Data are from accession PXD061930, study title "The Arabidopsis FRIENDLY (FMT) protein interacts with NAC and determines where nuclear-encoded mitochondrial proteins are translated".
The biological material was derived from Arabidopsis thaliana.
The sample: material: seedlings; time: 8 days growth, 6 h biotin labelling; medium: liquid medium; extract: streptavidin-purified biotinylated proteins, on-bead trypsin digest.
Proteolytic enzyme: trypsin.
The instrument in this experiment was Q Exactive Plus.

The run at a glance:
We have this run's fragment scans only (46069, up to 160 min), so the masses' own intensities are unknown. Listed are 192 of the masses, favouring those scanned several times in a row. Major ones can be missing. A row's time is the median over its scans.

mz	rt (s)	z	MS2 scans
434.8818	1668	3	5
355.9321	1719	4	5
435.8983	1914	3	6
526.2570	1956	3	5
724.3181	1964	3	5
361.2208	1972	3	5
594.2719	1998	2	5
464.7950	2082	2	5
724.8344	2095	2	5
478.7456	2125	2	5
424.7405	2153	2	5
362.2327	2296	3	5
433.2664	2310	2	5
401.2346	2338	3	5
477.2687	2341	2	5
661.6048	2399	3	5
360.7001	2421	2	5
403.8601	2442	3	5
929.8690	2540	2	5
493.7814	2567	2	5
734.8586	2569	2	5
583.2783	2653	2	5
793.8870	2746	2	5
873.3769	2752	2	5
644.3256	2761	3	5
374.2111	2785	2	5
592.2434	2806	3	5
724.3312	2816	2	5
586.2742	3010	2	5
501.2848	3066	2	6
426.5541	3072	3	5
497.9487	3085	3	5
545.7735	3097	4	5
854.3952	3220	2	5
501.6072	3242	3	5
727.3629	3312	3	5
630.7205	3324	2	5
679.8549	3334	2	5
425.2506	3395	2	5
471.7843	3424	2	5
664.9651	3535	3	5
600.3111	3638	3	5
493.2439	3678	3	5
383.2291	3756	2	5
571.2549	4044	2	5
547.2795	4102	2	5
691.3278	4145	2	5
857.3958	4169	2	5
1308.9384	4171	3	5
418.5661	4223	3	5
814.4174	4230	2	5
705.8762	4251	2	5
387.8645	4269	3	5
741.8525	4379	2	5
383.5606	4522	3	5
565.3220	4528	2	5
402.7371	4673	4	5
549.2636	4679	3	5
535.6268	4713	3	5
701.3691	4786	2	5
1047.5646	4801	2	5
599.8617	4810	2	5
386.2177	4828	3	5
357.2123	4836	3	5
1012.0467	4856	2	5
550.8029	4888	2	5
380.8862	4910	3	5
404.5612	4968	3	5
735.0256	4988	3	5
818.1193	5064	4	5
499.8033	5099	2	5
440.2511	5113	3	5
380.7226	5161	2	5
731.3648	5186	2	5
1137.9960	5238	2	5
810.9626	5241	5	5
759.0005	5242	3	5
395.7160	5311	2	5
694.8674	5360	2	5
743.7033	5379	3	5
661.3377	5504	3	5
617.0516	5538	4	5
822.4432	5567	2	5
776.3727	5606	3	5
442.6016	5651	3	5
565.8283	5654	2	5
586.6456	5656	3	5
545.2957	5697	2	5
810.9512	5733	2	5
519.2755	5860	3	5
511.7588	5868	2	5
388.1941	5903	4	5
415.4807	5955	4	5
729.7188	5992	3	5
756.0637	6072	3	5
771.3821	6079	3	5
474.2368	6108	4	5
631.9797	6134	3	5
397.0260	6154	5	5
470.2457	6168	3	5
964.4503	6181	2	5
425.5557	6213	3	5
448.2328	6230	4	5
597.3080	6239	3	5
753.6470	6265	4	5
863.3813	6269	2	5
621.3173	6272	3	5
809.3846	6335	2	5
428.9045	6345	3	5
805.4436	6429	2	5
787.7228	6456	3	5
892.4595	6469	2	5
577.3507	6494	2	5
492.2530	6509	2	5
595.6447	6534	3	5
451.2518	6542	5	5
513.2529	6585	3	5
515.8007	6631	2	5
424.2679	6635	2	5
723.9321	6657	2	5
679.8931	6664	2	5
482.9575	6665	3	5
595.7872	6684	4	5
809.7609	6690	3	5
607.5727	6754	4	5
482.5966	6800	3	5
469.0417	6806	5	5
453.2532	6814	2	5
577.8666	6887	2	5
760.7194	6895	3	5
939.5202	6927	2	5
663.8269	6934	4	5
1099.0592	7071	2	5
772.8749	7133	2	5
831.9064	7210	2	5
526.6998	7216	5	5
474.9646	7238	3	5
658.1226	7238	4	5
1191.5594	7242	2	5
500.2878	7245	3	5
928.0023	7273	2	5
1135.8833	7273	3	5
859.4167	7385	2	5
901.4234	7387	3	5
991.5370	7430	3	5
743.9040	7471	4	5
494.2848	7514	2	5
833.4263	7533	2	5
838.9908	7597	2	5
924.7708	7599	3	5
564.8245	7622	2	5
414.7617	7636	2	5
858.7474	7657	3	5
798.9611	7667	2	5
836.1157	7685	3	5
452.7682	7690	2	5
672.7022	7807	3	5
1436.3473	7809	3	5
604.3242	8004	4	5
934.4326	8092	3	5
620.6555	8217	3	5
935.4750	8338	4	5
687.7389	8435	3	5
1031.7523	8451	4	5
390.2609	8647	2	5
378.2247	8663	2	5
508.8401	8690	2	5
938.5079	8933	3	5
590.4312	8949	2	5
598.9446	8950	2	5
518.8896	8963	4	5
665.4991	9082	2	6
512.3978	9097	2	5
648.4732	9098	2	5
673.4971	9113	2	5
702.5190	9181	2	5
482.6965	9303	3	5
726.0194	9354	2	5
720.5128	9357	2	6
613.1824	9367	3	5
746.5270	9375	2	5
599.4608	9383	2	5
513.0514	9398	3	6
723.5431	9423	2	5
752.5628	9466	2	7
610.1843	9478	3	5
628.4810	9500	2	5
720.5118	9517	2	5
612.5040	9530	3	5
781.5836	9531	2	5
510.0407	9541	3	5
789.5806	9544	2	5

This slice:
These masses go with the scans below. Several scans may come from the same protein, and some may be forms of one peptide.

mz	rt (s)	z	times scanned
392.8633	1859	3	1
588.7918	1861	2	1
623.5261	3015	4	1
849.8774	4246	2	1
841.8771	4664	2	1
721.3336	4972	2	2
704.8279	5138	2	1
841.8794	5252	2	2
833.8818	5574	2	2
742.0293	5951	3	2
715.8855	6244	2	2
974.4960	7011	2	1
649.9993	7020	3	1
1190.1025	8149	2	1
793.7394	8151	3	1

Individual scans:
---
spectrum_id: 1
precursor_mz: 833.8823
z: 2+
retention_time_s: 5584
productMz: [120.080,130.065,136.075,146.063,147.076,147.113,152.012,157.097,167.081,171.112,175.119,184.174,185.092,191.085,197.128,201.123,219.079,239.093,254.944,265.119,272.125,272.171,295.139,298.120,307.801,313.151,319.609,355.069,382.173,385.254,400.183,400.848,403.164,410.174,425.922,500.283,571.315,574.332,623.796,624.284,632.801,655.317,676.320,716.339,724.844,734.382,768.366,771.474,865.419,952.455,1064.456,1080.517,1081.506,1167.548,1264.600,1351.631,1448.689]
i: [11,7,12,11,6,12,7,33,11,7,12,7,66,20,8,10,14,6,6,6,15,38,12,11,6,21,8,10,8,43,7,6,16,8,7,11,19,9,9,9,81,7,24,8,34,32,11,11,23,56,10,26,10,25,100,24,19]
Top hit: MSPSPSQSMYADIPR
Estimated probability: 99%
Ions assigned: 136.075 imm Y; 157.097 internal SP-CO; 167.081 internal SP-H2O; 175.119 y1+; 185.092 internal SP; 191.085 a2+; 219.079 b2+; 272.125 internal SPS; 272.171 y2+; 295.139 internal PSQ-H2O; 298.120 b3-H2O+; 313.151 internal PSQ; 385.254 y3+; 400.183 internal SPSQ; 403.164 b4+; 500.283 y4+; 571.315 y5+; 623.796 y11-H2O++; 624.284 y11-NH3++; 632.801 y11++; 676.320 y12++; 716.339 y13-NH3++; 724.844 y13++; 734.382 y6+; 768.366 y14++; 865.419 y7+; 952.455 y8+; 1080.517 y9+; 1167.548 y10+; 1264.600 y11+; 1351.631 y12+; 1448.689 y13+

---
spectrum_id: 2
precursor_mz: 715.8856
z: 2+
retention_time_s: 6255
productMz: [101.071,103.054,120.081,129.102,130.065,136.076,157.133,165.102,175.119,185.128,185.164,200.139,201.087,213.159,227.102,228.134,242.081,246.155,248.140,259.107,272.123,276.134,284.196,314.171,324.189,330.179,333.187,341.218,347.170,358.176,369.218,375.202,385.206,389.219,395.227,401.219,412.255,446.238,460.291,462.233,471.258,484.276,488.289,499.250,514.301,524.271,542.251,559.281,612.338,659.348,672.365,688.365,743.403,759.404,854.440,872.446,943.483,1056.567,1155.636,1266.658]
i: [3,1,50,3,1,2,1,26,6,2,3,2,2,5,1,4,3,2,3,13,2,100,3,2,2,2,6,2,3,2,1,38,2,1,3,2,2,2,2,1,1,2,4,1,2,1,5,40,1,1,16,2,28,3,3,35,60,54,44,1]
Top hit: FQVLAEALPESAR
Estimated probability: 99%
Ions assigned: 101.071 imm Q; 120.081 imm F; 157.133 internal LA-CO; 175.119 y1+; 185.128 internal LA; 185.164 internal VL-CO; 200.139 internal QV-CO; 201.087 internal AE; 213.159 internal VL; 227.102 internal PE; 228.134 internal QV; 246.155 y2+; 248.140 a2+; 259.107 b2-NH3+; 272.123 internal AEA; 276.134 b2+; 284.196 internal VLA; 314.171 internal LAE; 333.187 y3+; 341.218 internal QVL; 358.176 b3-NH3+; 375.202 b3+; 385.206 internal LAEA; 412.255 internal QVLA; 460.291 a4+; 462.233 y4+; 471.258 b4-NH3+; 488.289 b4+; 542.251 y5-NH3+; 559.281 y5+; 672.365 y6+; 688.365 b6+; 743.403 y7+; 759.404 b7+; 854.440 y8-H2O+; 872.446 y8+; 943.483 y9+; 1056.567 y10+; 1155.636 y11+; 1266.658 y12-NH3+

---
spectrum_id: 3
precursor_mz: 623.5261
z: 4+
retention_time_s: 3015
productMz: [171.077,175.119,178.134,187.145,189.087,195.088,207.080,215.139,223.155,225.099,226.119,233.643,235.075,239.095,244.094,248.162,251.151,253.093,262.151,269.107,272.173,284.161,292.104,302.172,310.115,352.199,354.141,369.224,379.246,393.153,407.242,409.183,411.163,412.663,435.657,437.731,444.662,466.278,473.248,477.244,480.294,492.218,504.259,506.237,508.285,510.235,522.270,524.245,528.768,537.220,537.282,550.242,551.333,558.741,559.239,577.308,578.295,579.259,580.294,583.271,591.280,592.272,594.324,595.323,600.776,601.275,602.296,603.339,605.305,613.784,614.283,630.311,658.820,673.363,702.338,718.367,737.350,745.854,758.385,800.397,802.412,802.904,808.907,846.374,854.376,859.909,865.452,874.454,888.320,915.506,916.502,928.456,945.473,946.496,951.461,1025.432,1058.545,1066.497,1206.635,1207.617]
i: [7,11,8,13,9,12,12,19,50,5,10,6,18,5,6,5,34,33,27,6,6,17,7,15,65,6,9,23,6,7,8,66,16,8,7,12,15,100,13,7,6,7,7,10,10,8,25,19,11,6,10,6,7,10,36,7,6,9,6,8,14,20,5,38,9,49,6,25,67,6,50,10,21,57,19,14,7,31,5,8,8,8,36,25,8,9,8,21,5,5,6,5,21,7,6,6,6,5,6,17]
Top hit: M(+15.99)SGQESHDISSGGEQAGVDHPPPR
Estimated probability: 99%
Ions assigned: 171.077 b2-CH4SO+; 175.119 y1+; 207.080 a2+; 233.643 y4++; 235.075 b2+; 244.094 internal GGE; 272.173 y2+; 302.172 y5++; 352.199 y3-NH3+; 354.141 internal ESH; 369.224 y3+; 409.183 internal GVDH; 435.657 b8-H2O++; 437.731 y8++; 444.662 b8++; 466.278 y4+; 473.248 y9++; 528.768 y10-NH3++; 537.282 y10++; 603.339 y5+; 630.311 y12++; 658.820 y13++; 702.338 y14++; 718.367 y6+; 745.854 y15++; 800.397 y7-NH3+; 859.909 y17++; 874.454 y8+; 888.320 b8+; 928.456 y9-NH3+

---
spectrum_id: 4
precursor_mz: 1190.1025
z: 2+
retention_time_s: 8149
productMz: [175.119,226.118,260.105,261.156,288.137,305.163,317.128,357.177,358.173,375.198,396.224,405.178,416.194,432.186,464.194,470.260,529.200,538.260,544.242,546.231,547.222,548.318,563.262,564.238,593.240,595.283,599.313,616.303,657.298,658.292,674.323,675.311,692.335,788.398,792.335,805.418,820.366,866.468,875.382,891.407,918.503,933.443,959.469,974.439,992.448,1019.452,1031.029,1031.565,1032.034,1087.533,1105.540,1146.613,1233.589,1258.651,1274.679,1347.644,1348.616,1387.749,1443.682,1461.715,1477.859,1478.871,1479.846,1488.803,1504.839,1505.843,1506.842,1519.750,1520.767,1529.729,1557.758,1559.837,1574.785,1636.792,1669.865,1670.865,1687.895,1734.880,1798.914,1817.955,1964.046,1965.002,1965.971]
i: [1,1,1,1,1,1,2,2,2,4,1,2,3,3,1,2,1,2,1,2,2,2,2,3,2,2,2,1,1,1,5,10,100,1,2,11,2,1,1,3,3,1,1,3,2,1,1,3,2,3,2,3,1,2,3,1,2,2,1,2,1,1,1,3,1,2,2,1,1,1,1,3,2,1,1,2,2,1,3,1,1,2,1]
Top hit: VGMQFEQATLQDLLIPGYNNK
Estimated probability: 99%
Ions assigned: 260.105 internal MQ; 261.156 y2+; 288.137 b3+; 317.128 internal GMQ; 357.177 internal LQD; 358.173 y3-NH3+; 375.198 y3+; 405.178 internal QFE; 416.194 b4+; 432.186 internal PGYN; 464.194 internal GMQF; 470.260 internal LQDL; 538.260 y4+; 546.231 b5-NH3+; 563.262 b5+; 595.283 y5+; 675.311 y6-NH3+; 692.335 y6+; 788.398 y7-NH3+; 805.418 y7+; 820.366 b7+; 891.407 b8+; 918.503 y8+; 974.439 b9-H2O+; 992.448 b9+; 1087.533 b10-H2O+; 1105.540 b10+; 1146.613 y10+; 1233.589 b11+; 1274.679 y11+; 1348.616 b12+; 1387.749 y12+; 1443.682 b13-H2O+; 1461.715 b13+; 1488.803 y13+; 1557.758 b14-NH3+; 1559.837 y14+; 1574.785 b14+; 1669.865 b15-H2O+; 1670.865 b15-H2O+ M+1; 1798.914 y16-H2O+

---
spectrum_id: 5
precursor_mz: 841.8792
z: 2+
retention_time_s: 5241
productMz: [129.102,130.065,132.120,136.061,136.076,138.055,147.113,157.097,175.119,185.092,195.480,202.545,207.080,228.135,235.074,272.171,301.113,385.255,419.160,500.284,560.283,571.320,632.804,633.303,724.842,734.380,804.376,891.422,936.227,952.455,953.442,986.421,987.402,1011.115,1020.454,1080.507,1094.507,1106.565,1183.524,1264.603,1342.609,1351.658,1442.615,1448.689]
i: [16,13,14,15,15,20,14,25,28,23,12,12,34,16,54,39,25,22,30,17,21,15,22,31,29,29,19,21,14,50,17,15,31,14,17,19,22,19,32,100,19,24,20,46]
Against scan 1, the neutral mass is about 15.99 Da heavier. Shared peaks include that scan's y5+, y6+, y8+, y9+, y11+, y11++, y13+ and y13++. Shifted by that mass: scan 1's b2+ to 235.074, b4+ to 419.160.
Top hit: M(+15.99)SPSPSQSMYADIPR
Estimated probability: 99%
Ions assigned: 136.076 imm Y; 157.097 internal SP-CO; 175.119 y1+; 185.092 internal SP; 207.080 a2+; 235.074 b2+; 272.171 y2+; 385.255 y3+; 419.160 b4+; 500.284 y4+; 571.320 y5+; 632.804 y11++; 633.303 y11++ M+1; 724.842 y13++; 734.380 y6+; 952.455 y8+; 1080.507 y9+; 1264.603 y11+; 1448.689 y13+

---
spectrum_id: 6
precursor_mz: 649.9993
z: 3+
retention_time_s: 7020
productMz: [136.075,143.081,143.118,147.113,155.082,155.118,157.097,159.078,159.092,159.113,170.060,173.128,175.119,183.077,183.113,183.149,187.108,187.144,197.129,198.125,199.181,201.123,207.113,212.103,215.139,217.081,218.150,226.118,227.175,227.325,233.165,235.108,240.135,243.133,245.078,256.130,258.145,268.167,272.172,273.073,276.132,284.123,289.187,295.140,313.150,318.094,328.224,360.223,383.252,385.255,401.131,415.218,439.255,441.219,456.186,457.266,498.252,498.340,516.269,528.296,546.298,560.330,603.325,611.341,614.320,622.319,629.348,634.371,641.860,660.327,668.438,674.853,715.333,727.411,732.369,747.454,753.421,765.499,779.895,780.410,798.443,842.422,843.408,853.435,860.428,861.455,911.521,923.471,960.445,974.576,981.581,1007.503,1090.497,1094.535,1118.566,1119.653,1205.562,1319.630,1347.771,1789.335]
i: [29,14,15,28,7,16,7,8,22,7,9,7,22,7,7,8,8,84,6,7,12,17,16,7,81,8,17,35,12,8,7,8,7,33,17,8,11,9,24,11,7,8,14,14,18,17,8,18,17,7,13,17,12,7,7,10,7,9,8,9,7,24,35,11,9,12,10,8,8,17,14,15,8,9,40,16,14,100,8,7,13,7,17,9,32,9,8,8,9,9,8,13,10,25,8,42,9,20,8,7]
Top hit: TLIEATPQSFQEGWAAAK
Estimated probability: 99%
Ions assigned: 147.113 y1+; 159.092 imm W; 187.144 a2+; 197.129 b2-H2O+; 201.123 y2-NH3+; 215.139 b2+; 218.150 y2+; 289.187 y3+; 295.140 internal PQS-H2O; 313.150 internal PQS; 328.224 b3+; 360.223 y4+; 415.218 internal IEAT; 439.255 b4-H2O+; 457.266 b4+; 528.296 b5+; 546.298 y5+; 603.325 y6+; 611.341 b6-H2O+; 629.348 b6+; 660.327 y12++; 715.333 y7-NH3+; 732.369 y7+; 842.422 y8-H2O+; 843.408 y8-NH3+; 860.428 y8+; 923.471 b9-H2O+; 1007.503 y9+; 1094.535 y10+; 1205.562 y11-NH3+; 1319.630 y12+

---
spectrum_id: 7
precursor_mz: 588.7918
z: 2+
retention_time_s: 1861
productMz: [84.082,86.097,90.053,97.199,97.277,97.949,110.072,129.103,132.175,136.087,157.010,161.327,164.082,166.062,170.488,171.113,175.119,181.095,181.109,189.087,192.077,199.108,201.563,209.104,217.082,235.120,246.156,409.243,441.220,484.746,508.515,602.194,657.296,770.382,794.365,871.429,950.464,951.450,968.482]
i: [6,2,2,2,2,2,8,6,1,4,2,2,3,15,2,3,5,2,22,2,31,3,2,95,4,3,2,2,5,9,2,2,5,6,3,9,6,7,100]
Top hit: AHPTLSEHER
Estimated probability: 99%
Ions assigned: 86.097 imm L/I; 110.072 imm H; 171.113 internal PT-CO; 175.119 y1+; 181.109 a2+; 189.087 internal SE-CO; 199.108 internal PT; 209.104 b2+; 217.082 internal SE; 235.120 internal HP; 441.220 y3+; 484.746 y8++; 657.296 y5+; 770.382 y6+; 871.429 y7+; 950.464 y8-H2O+; 951.450 y8-NH3+; 968.482 y8+

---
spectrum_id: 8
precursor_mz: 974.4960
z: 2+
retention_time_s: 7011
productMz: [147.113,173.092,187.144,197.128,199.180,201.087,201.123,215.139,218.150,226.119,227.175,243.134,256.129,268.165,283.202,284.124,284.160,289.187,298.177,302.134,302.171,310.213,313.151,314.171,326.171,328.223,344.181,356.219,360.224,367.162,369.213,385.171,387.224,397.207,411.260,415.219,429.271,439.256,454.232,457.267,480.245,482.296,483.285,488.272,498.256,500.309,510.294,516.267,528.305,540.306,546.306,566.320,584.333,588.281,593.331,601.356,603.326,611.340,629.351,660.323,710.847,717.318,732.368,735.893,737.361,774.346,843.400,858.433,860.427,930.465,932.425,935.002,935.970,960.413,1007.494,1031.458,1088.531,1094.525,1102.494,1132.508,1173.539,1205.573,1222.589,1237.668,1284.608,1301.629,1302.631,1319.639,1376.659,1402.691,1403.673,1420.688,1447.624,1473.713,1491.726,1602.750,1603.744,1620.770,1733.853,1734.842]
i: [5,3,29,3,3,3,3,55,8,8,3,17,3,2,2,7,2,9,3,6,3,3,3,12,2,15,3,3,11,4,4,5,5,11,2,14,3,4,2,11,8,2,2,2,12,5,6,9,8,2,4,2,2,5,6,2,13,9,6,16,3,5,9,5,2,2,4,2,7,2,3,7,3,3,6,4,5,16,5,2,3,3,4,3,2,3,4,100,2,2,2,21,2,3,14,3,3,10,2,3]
Same neutral mass as scan 6, in a different charge state and at about the same time. Shared peaks include scan 6's y5+, y6+, y7+, y8+, y9+, y10+, y12+ and y12++.
Top hit: TLIEATPQSFQEGWAAAK
Estimated probability: 99%
Ions assigned: 147.113 y1+; 173.092 internal AT; 187.144 a2+; 197.128 b2-H2O+; 199.180 internal LI-CO; 201.087 internal EA; 201.123 y2-NH3+; 215.139 b2+; 218.150 y2+; 226.119 internal PQ; 227.175 internal LI; 243.134 internal IE; 284.124 internal EAT-H2O; 289.187 y3+; 302.134 internal EAT; 310.213 b3-H2O+; 313.151 internal PQS; 314.171 internal IEA; 328.223 b3+; 356.219 internal LIE; 360.224 y4+; 415.219 internal IEAT; 429.271 a4+; 439.256 b4-H2O+; 457.267 b4+; 500.309 a5+; 510.294 b5-H2O+; 528.305 b5+; 546.306 y5+; 588.281 internal PQSFQ; 601.356 a6+; 603.326 y6+; 611.340 b6-H2O+; 629.351 b6+; 660.323 y12++; 710.847 y13++; 717.318 internal PQSFQE; 732.368 y7+; 737.361 y14-H2O++; 843.400 y8-NH3+; 860.427 y8+; 1007.494 y9+; 1094.525 y10+; 1222.589 y11+; 1301.629 y12-H2O+; 1302.631 y12-H2O+ M+1; 1319.639 y12+; 1402.691 b13+; 1403.673 y13-NH3+; 1420.688 y13+; 1473.713 y14-H2O+; 1491.726 y14+; 1602.750 y15-H2O+; 1603.744 y15-NH3+; 1620.770 y15+; 1733.853 y16+; 1734.842 y16+ M+1

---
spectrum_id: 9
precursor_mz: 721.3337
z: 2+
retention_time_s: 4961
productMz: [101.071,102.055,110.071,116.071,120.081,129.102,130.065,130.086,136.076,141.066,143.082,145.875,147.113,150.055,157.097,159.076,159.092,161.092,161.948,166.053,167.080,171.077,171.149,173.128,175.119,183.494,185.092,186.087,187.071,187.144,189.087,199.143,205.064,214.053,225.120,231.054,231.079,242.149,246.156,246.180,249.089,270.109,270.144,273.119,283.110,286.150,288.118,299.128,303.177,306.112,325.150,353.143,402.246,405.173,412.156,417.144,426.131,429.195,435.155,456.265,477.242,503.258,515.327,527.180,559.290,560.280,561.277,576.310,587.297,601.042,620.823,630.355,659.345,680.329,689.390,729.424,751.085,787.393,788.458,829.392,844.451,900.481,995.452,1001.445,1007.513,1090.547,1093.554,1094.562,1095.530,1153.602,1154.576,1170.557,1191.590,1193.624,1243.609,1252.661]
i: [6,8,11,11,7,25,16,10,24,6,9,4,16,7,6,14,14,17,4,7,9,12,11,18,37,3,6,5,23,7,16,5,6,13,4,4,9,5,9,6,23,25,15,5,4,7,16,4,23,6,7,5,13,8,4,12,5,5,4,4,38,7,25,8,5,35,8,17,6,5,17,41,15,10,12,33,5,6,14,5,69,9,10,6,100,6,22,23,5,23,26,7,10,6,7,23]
Top hit: GETM(+15.99)YDVDLVQR
Estimated probability: 99%
Ions assigned: 101.071 imm Q; 102.055 imm E; 136.076 imm Y; 159.076 a2+; 175.119 y1+; 187.071 b2+; 270.109 b3-H2O+; 286.150 y2-NH3+; 288.118 b3+; 303.177 y2+; 402.246 y3+; 412.156 internal TM(+15.99)Y; 417.144 b4-H2O+; 426.131 internal M(+15.99)YD; 435.155 b4+; 515.327 y4+; 527.180 internal TM(+15.99)YD; 630.355 y5+; 729.424 y6+; 844.451 y7+; 1007.513 y8+; 1090.547 y9-CH4SO+

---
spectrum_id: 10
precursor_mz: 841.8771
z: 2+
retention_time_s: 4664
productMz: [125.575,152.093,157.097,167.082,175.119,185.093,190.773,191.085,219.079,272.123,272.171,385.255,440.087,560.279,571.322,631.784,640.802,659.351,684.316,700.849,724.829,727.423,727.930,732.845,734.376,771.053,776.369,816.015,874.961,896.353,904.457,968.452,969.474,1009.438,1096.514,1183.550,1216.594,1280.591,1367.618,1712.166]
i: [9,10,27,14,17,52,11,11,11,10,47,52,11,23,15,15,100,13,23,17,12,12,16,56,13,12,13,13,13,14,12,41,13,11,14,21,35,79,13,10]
The same precursor as scan 5, but 10 min earlier. A modification may sit on another residue here, which would move the fragments between the two sites. Recurring here: that scan's y1+, y2+, y3+, y5+ and y6+.
Top hit: MSPSPSQSM(+15.99)YADIPR
Estimated probability: 99%
Ions assigned: 157.097 internal SP-CO; 167.082 internal SP-H2O; 175.119 y1+; 185.093 internal SP; 191.085 a2+; 219.079 b2+; 272.123 internal SPS; 272.171 y2+; 385.255 y3+; 571.322 y5+; 631.784 y11-H2O++; 640.802 y11++; 684.316 y12++; 700.849 y13-CH4SO++; 732.845 y13++; 734.376 y6+; 776.369 y14++; 904.457 y8-CH4SO+; 968.452 y8+; 1096.514 y9+; 1183.550 y10+; 1216.594 y11-CH4SO+; 1280.591 y11+; 1367.618 y12+

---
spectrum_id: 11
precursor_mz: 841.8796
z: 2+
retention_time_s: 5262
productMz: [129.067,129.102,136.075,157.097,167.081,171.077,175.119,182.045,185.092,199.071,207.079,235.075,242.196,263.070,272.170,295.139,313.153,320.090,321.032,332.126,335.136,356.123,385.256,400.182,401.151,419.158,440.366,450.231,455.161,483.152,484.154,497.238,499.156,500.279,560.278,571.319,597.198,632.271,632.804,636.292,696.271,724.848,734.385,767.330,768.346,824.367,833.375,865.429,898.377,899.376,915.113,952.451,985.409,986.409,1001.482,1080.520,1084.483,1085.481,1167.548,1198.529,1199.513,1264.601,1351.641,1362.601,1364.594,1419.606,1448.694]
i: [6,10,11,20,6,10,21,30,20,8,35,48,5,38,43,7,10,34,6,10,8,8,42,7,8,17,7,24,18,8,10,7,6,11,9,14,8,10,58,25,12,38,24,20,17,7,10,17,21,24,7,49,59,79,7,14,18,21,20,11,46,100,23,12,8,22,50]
The same precursor as scan 5 and at about the same time. Recurring here: that scan's y5+, y6+, y8+, y9+, y11+, y11++, y13+ and y13++.
Top hit: M(+15.99)SPSPSQSMYADIPR
Estimated probability: 99%
Ions assigned: 136.075 imm Y; 157.097 internal SP-CO; 167.081 internal SP-H2O; 171.077 b2-CH4SO+; 175.119 y1+; 185.092 internal SP; 207.079 a2+; 235.075 b2+; 272.170 y2+; 295.139 internal PSQ-H2O; 313.153 internal PSQ; 332.126 b3+; 385.256 y3+; 400.182 internal SPSQ; 401.151 b4-H2O+; 419.158 b4+; 497.238 internal PSPSQ; 500.279 y4+; 571.319 y5+; 632.804 y11++; 724.848 y13++; 734.385 y6+; 833.375 precursor-NH3++; 865.429 y7+; 952.451 y8+; 1080.520 y9+; 1167.548 y10+; 1264.601 y11+; 1351.641 y12+; 1448.694 y13+
Probably mixed in: DM(+15.99)GYNVSMMADSTSR, 2+, precursor 840.84. Ions: 263.070 b2+; 320.090 b3+; 450.231 y4+; 483.152 b4+; 597.198 b5+; 636.292 y6+; 696.271 b6+; 898.377 y8+; 985.409 y9+; 1084.483 y10+; 1198.529 y11+

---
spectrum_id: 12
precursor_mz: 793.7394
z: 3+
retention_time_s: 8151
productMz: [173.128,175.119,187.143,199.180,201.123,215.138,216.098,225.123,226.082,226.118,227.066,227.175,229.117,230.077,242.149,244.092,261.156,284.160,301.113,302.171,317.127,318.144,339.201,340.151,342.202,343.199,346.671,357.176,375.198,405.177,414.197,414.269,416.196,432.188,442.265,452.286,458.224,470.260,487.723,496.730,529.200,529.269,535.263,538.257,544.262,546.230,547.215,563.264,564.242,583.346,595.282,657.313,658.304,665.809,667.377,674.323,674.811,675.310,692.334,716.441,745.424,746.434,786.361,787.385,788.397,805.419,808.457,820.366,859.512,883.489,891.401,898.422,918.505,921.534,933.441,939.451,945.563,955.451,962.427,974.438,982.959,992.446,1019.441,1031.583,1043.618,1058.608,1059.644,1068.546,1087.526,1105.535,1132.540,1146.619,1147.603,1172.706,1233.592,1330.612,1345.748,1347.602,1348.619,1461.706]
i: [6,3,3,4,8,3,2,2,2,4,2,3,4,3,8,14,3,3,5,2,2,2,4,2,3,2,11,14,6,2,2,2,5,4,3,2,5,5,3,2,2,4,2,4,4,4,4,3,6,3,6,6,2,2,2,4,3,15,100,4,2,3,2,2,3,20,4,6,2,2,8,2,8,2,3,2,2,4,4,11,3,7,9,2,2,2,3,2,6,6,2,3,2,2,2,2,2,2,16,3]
Same neutral mass as scan 4, in a different charge state and at about the same time. Shared peaks include that scan's y2+, y3+, y4+, y5+, y6+, y7+, y8+ and y10+.
Top hit: VGMQFEQATLQDLLIPGYNNK
Estimated probability: 99%
Ions assigned: 187.143 internal TL-CO; 199.180 internal LL-CO; 201.123 internal DL-CO; 215.138 internal TL; 216.098 internal QD-CO; 227.175 internal LL; 229.117 internal DL; 242.149 internal LQ; 244.092 internal QD; 261.156 y2+; 317.127 internal GMQ; 318.144 internal PGY; 342.202 internal DLL; 343.199 internal TLQ; 346.671 y6++; 357.176 internal LQD; 375.198 y3+; 405.177 internal QFE; 416.196 b4+; 432.188 internal PGYN; 458.224 internal TLQD; 470.260 internal LQDL; 538.257 y4+; 546.230 internal PGYNN; 563.264 b5+; 595.282 y5+; 675.310 y6-NH3+; 692.334 y6+; 788.397 y7-NH3+; 805.419 y7+; 820.366 b7+; 891.401 b8+; 918.505 y8+; 974.438 b9-H2O+; 992.446 b9+; 1031.583 y9+; 1087.526 b10-H2O+; 1105.535 b10+; 1146.619 y10+; 1233.592 b11+; 1330.612 b12-H2O+; 1348.619 b12+; 1461.706 b13+

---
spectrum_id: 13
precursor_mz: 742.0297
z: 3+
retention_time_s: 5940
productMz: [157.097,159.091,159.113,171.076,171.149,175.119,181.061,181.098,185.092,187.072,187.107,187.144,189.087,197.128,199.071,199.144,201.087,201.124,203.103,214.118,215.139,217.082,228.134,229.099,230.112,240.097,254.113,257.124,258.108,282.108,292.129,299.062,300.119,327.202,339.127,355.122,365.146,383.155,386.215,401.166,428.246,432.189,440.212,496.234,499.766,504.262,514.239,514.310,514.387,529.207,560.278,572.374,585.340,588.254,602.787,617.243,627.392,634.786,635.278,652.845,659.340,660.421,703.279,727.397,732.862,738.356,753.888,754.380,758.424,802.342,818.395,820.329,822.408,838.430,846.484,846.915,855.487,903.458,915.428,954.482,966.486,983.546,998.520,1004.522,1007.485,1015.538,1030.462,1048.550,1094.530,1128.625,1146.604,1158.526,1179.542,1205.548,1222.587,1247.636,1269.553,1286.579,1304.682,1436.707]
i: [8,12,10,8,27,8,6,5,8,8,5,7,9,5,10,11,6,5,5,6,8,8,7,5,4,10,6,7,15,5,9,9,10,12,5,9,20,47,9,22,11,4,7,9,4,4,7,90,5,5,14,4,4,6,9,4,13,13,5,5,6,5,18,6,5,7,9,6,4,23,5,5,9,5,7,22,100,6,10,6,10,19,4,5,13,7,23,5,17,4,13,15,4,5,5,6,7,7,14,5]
Top hit: ESTTLGEAMGTYQPMIPNRK
Estimated probability: 99%
Ions assigned: 189.087 a2+; 199.071 b2-H2O+; 217.082 b2+; 240.097 internal GEA-H2O; 258.108 internal GEA; 300.119 b3-H2O+; 401.166 b4-H2O+; 428.246 y7++; 514.310 y4+; 627.392 y5+; 652.845 y11++; 753.888 y13++; 758.424 y6+; 818.395 y14++; 846.915 y15++; 855.487 y7+; 903.458 y16++; 983.546 y8+; 1004.522 y18++; 1146.604 y9+; 1247.636 y10+; 1304.682 y11+
Probably mixed in: VVQQDIVDM(+15.99)YMK, 2+, precursor 742.86. Ions: 199.144 b2+; 327.202 b3+; 588.254 y4+; 703.279 y5+; 802.342 y6+; 915.428 y7+; 1030.462 y8+; 1286.579 y10+

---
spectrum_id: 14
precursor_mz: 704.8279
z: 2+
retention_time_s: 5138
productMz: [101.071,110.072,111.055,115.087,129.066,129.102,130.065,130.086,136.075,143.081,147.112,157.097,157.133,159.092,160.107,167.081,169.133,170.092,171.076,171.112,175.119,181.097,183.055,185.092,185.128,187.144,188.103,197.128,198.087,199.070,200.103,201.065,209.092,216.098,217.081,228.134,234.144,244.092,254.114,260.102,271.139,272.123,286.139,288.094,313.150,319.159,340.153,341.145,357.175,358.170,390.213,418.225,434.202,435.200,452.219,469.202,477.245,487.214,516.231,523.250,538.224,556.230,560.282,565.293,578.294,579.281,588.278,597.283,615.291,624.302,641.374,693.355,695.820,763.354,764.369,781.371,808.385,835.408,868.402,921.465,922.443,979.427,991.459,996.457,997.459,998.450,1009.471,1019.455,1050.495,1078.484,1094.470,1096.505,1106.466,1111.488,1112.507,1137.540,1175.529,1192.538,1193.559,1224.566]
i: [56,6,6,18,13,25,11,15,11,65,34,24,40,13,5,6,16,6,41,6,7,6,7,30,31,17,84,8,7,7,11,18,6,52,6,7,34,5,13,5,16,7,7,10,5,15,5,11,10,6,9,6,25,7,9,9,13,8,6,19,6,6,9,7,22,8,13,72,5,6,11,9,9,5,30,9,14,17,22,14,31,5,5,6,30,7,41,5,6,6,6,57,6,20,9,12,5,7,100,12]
Top hit: NTPSSSAWTSGWK
Estimated probability: 99%
Ions assigned: 129.102 y1-H2O+; 130.086 y1-NH3+; 147.112 y1+; 157.097 internal PS-CO; 159.092 imm W; 167.081 internal PS-H2O; 185.092 internal PS; 188.103 a2+; 198.087 b2-H2O+; 199.070 b2-NH3+; 216.098 b2+; 254.114 internal PSS-H2O; 272.123 internal PSS; 286.139 internal TPS; 313.150 b3+; 390.213 y3+; 469.202 b5-H2O+; 477.245 y4+; 487.214 b5+; 556.230 b6-H2O+; 560.282 y5-H2O+; 578.294 y5+; 588.278 y11-H2O++; 597.283 y11++; 695.820 precursor-H2O++; 764.369 y6+; 835.408 y7+; 922.443 y8+; 991.459 y9-H2O+; 1009.471 y9+; 1078.484 y10-H2O+; 1096.505 y10+; 1193.559 y11+

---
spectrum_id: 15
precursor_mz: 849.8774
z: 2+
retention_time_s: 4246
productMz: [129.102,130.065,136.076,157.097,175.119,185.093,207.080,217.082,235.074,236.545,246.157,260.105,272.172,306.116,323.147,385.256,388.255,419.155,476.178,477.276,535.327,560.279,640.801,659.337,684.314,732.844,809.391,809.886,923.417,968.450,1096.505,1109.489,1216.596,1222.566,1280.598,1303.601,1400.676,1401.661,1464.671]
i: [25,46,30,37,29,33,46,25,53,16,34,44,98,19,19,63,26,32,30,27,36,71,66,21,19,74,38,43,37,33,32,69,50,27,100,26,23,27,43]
Against scan 11, the neutral mass is about 16.00 Da heavier. The peaks in common include that scan's b2+, b4+, y1+, y2+ and y3+. Shifted by that mass, divided by the ion's charge: that scan's y8+ to 968.450, y9+ to 1096.505, y11+ to 1280.598, y11++ to 640.801, y13+ to 1464.671.
Top hit: M(+15.99)SPSPSQSM(+15.99)YADIPR
Estimated probability: 99%
Ions assigned: 136.076 imm Y; 157.097 internal SP-CO; 175.119 y1+; 185.093 internal SP; 207.080 a2+; 235.074 b2+; 272.172 y2+; 385.256 y3+; 419.155 b4+; 640.801 y11++; 684.314 y12++; 732.844 y13++; 968.450 y8+; 1096.505 y9+; 1216.596 y11-CH4SO+; 1280.598 y11+; 1400.676 y13-CH4SO+; 1464.671 y13+

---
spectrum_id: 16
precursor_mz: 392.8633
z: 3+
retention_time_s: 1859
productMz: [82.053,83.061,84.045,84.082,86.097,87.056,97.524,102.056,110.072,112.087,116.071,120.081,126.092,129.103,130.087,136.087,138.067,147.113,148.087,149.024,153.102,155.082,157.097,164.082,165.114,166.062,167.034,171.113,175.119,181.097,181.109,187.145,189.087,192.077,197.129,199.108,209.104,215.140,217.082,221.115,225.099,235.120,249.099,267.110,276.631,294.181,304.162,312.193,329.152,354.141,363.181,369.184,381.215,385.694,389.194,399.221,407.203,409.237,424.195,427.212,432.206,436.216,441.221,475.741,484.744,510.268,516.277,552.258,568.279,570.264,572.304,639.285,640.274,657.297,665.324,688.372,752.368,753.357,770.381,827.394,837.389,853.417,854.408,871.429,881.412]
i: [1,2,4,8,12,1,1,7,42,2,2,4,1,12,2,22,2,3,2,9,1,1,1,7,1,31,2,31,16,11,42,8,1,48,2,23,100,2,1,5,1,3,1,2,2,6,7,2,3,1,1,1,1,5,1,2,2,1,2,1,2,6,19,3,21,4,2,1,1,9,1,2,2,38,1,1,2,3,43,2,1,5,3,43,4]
Same neutral mass as scan 7, in a different charge state and at about the same time. Recurring here: scan 7's b2+, y1+, y3+, y5+, y6+, y7+ and y8++.
Top hit: AHPTLSEHER
Estimated probability: 99%
Ions assigned: 84.045 imm E-H2O; 86.097 imm L/I; 102.056 imm E; 110.072 imm H; 112.087 imm R-NH3; 171.113 internal PT-CO; 175.119 y1+; 181.097 internal PT-H2O; 181.109 a2+; 187.145 internal TL-CO; 189.087 internal SE-CO; 197.129 internal TL-H2O; 199.108 internal PT; 209.104 b2+; 215.140 internal TL; 217.082 internal SE; 221.115 y3++; 235.120 internal HP; 249.099 internal EH-H2O; 267.110 internal EH; 276.631 y4-H2O++; 294.181 internal PTL-H2O; 304.162 y2+; 312.193 internal PTL; 329.152 y5++; 354.141 internal SEH; 369.184 y9+++; 385.694 y6++; 389.194 b4-H2O+; 407.203 b4+; 424.195 y3-NH3+; 427.212 y7-H2O++; 436.216 y7++; 441.221 y3+; 475.741 y8-H2O++; 484.744 y8++; 552.258 y4-H2O+; 570.264 y4+; 639.285 y5-H2O+; 640.274 y5-NH3+; 657.297 y5+; 665.324 internal PTLSEH; 752.368 y6-H2O+; 753.357 y6-NH3+; 770.381 y6+; 853.417 y7-H2O+; 854.408 y7-NH3+; 871.429 y7+

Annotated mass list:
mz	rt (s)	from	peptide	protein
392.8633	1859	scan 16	AHPTLSEHER	RPT3
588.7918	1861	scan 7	AHPTLSEHER	RPT3
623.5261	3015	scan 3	M(+15.99)SGQESHDISSGGEQAGVDHPPPR	RPT3
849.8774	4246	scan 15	M(+15.99)SPSPSQSM(+15.99)YADIPR	RPT3
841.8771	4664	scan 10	MSPSPSQSM(+15.99)YADIPR	RPT3
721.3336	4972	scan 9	GETM(+15.99)YDVDLVQR	RPT3
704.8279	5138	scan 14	NTPSSSAWTSGWK	RPT3
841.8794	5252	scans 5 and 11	M(+15.99)SPSPSQSMYADIPR	RPT3
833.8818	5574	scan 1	MSPSPSQSMYADIPR	RPT3
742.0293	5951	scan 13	ESTTLGEAMGTYQPMIPNRK	RPT3
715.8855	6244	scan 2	FQVLAEALPESAR	RPT3
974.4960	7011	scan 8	TLIEATPQSFQEGWAAAK	RPT3
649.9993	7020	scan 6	TLIEATPQSFQEGWAAAK	RPT3
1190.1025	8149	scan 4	VGMQFEQATLQDLLIPGYNNK	RPT3
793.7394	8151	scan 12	VGMQFEQATLQDLLIPGYNNK	RPT3

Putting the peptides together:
- Scans 1, 2, 3, 4, 5, 6, 7, 8, 9, 10, 11, 12, 13, 14, 15 and 16: 9 peptides of Root phototropism protein 3 (RPT3, Q9FMF5). These scans cover residues 420-452, 471-485, 527-539, 555-564, 617-654, 693-705 and 713-736 of its 746 residues.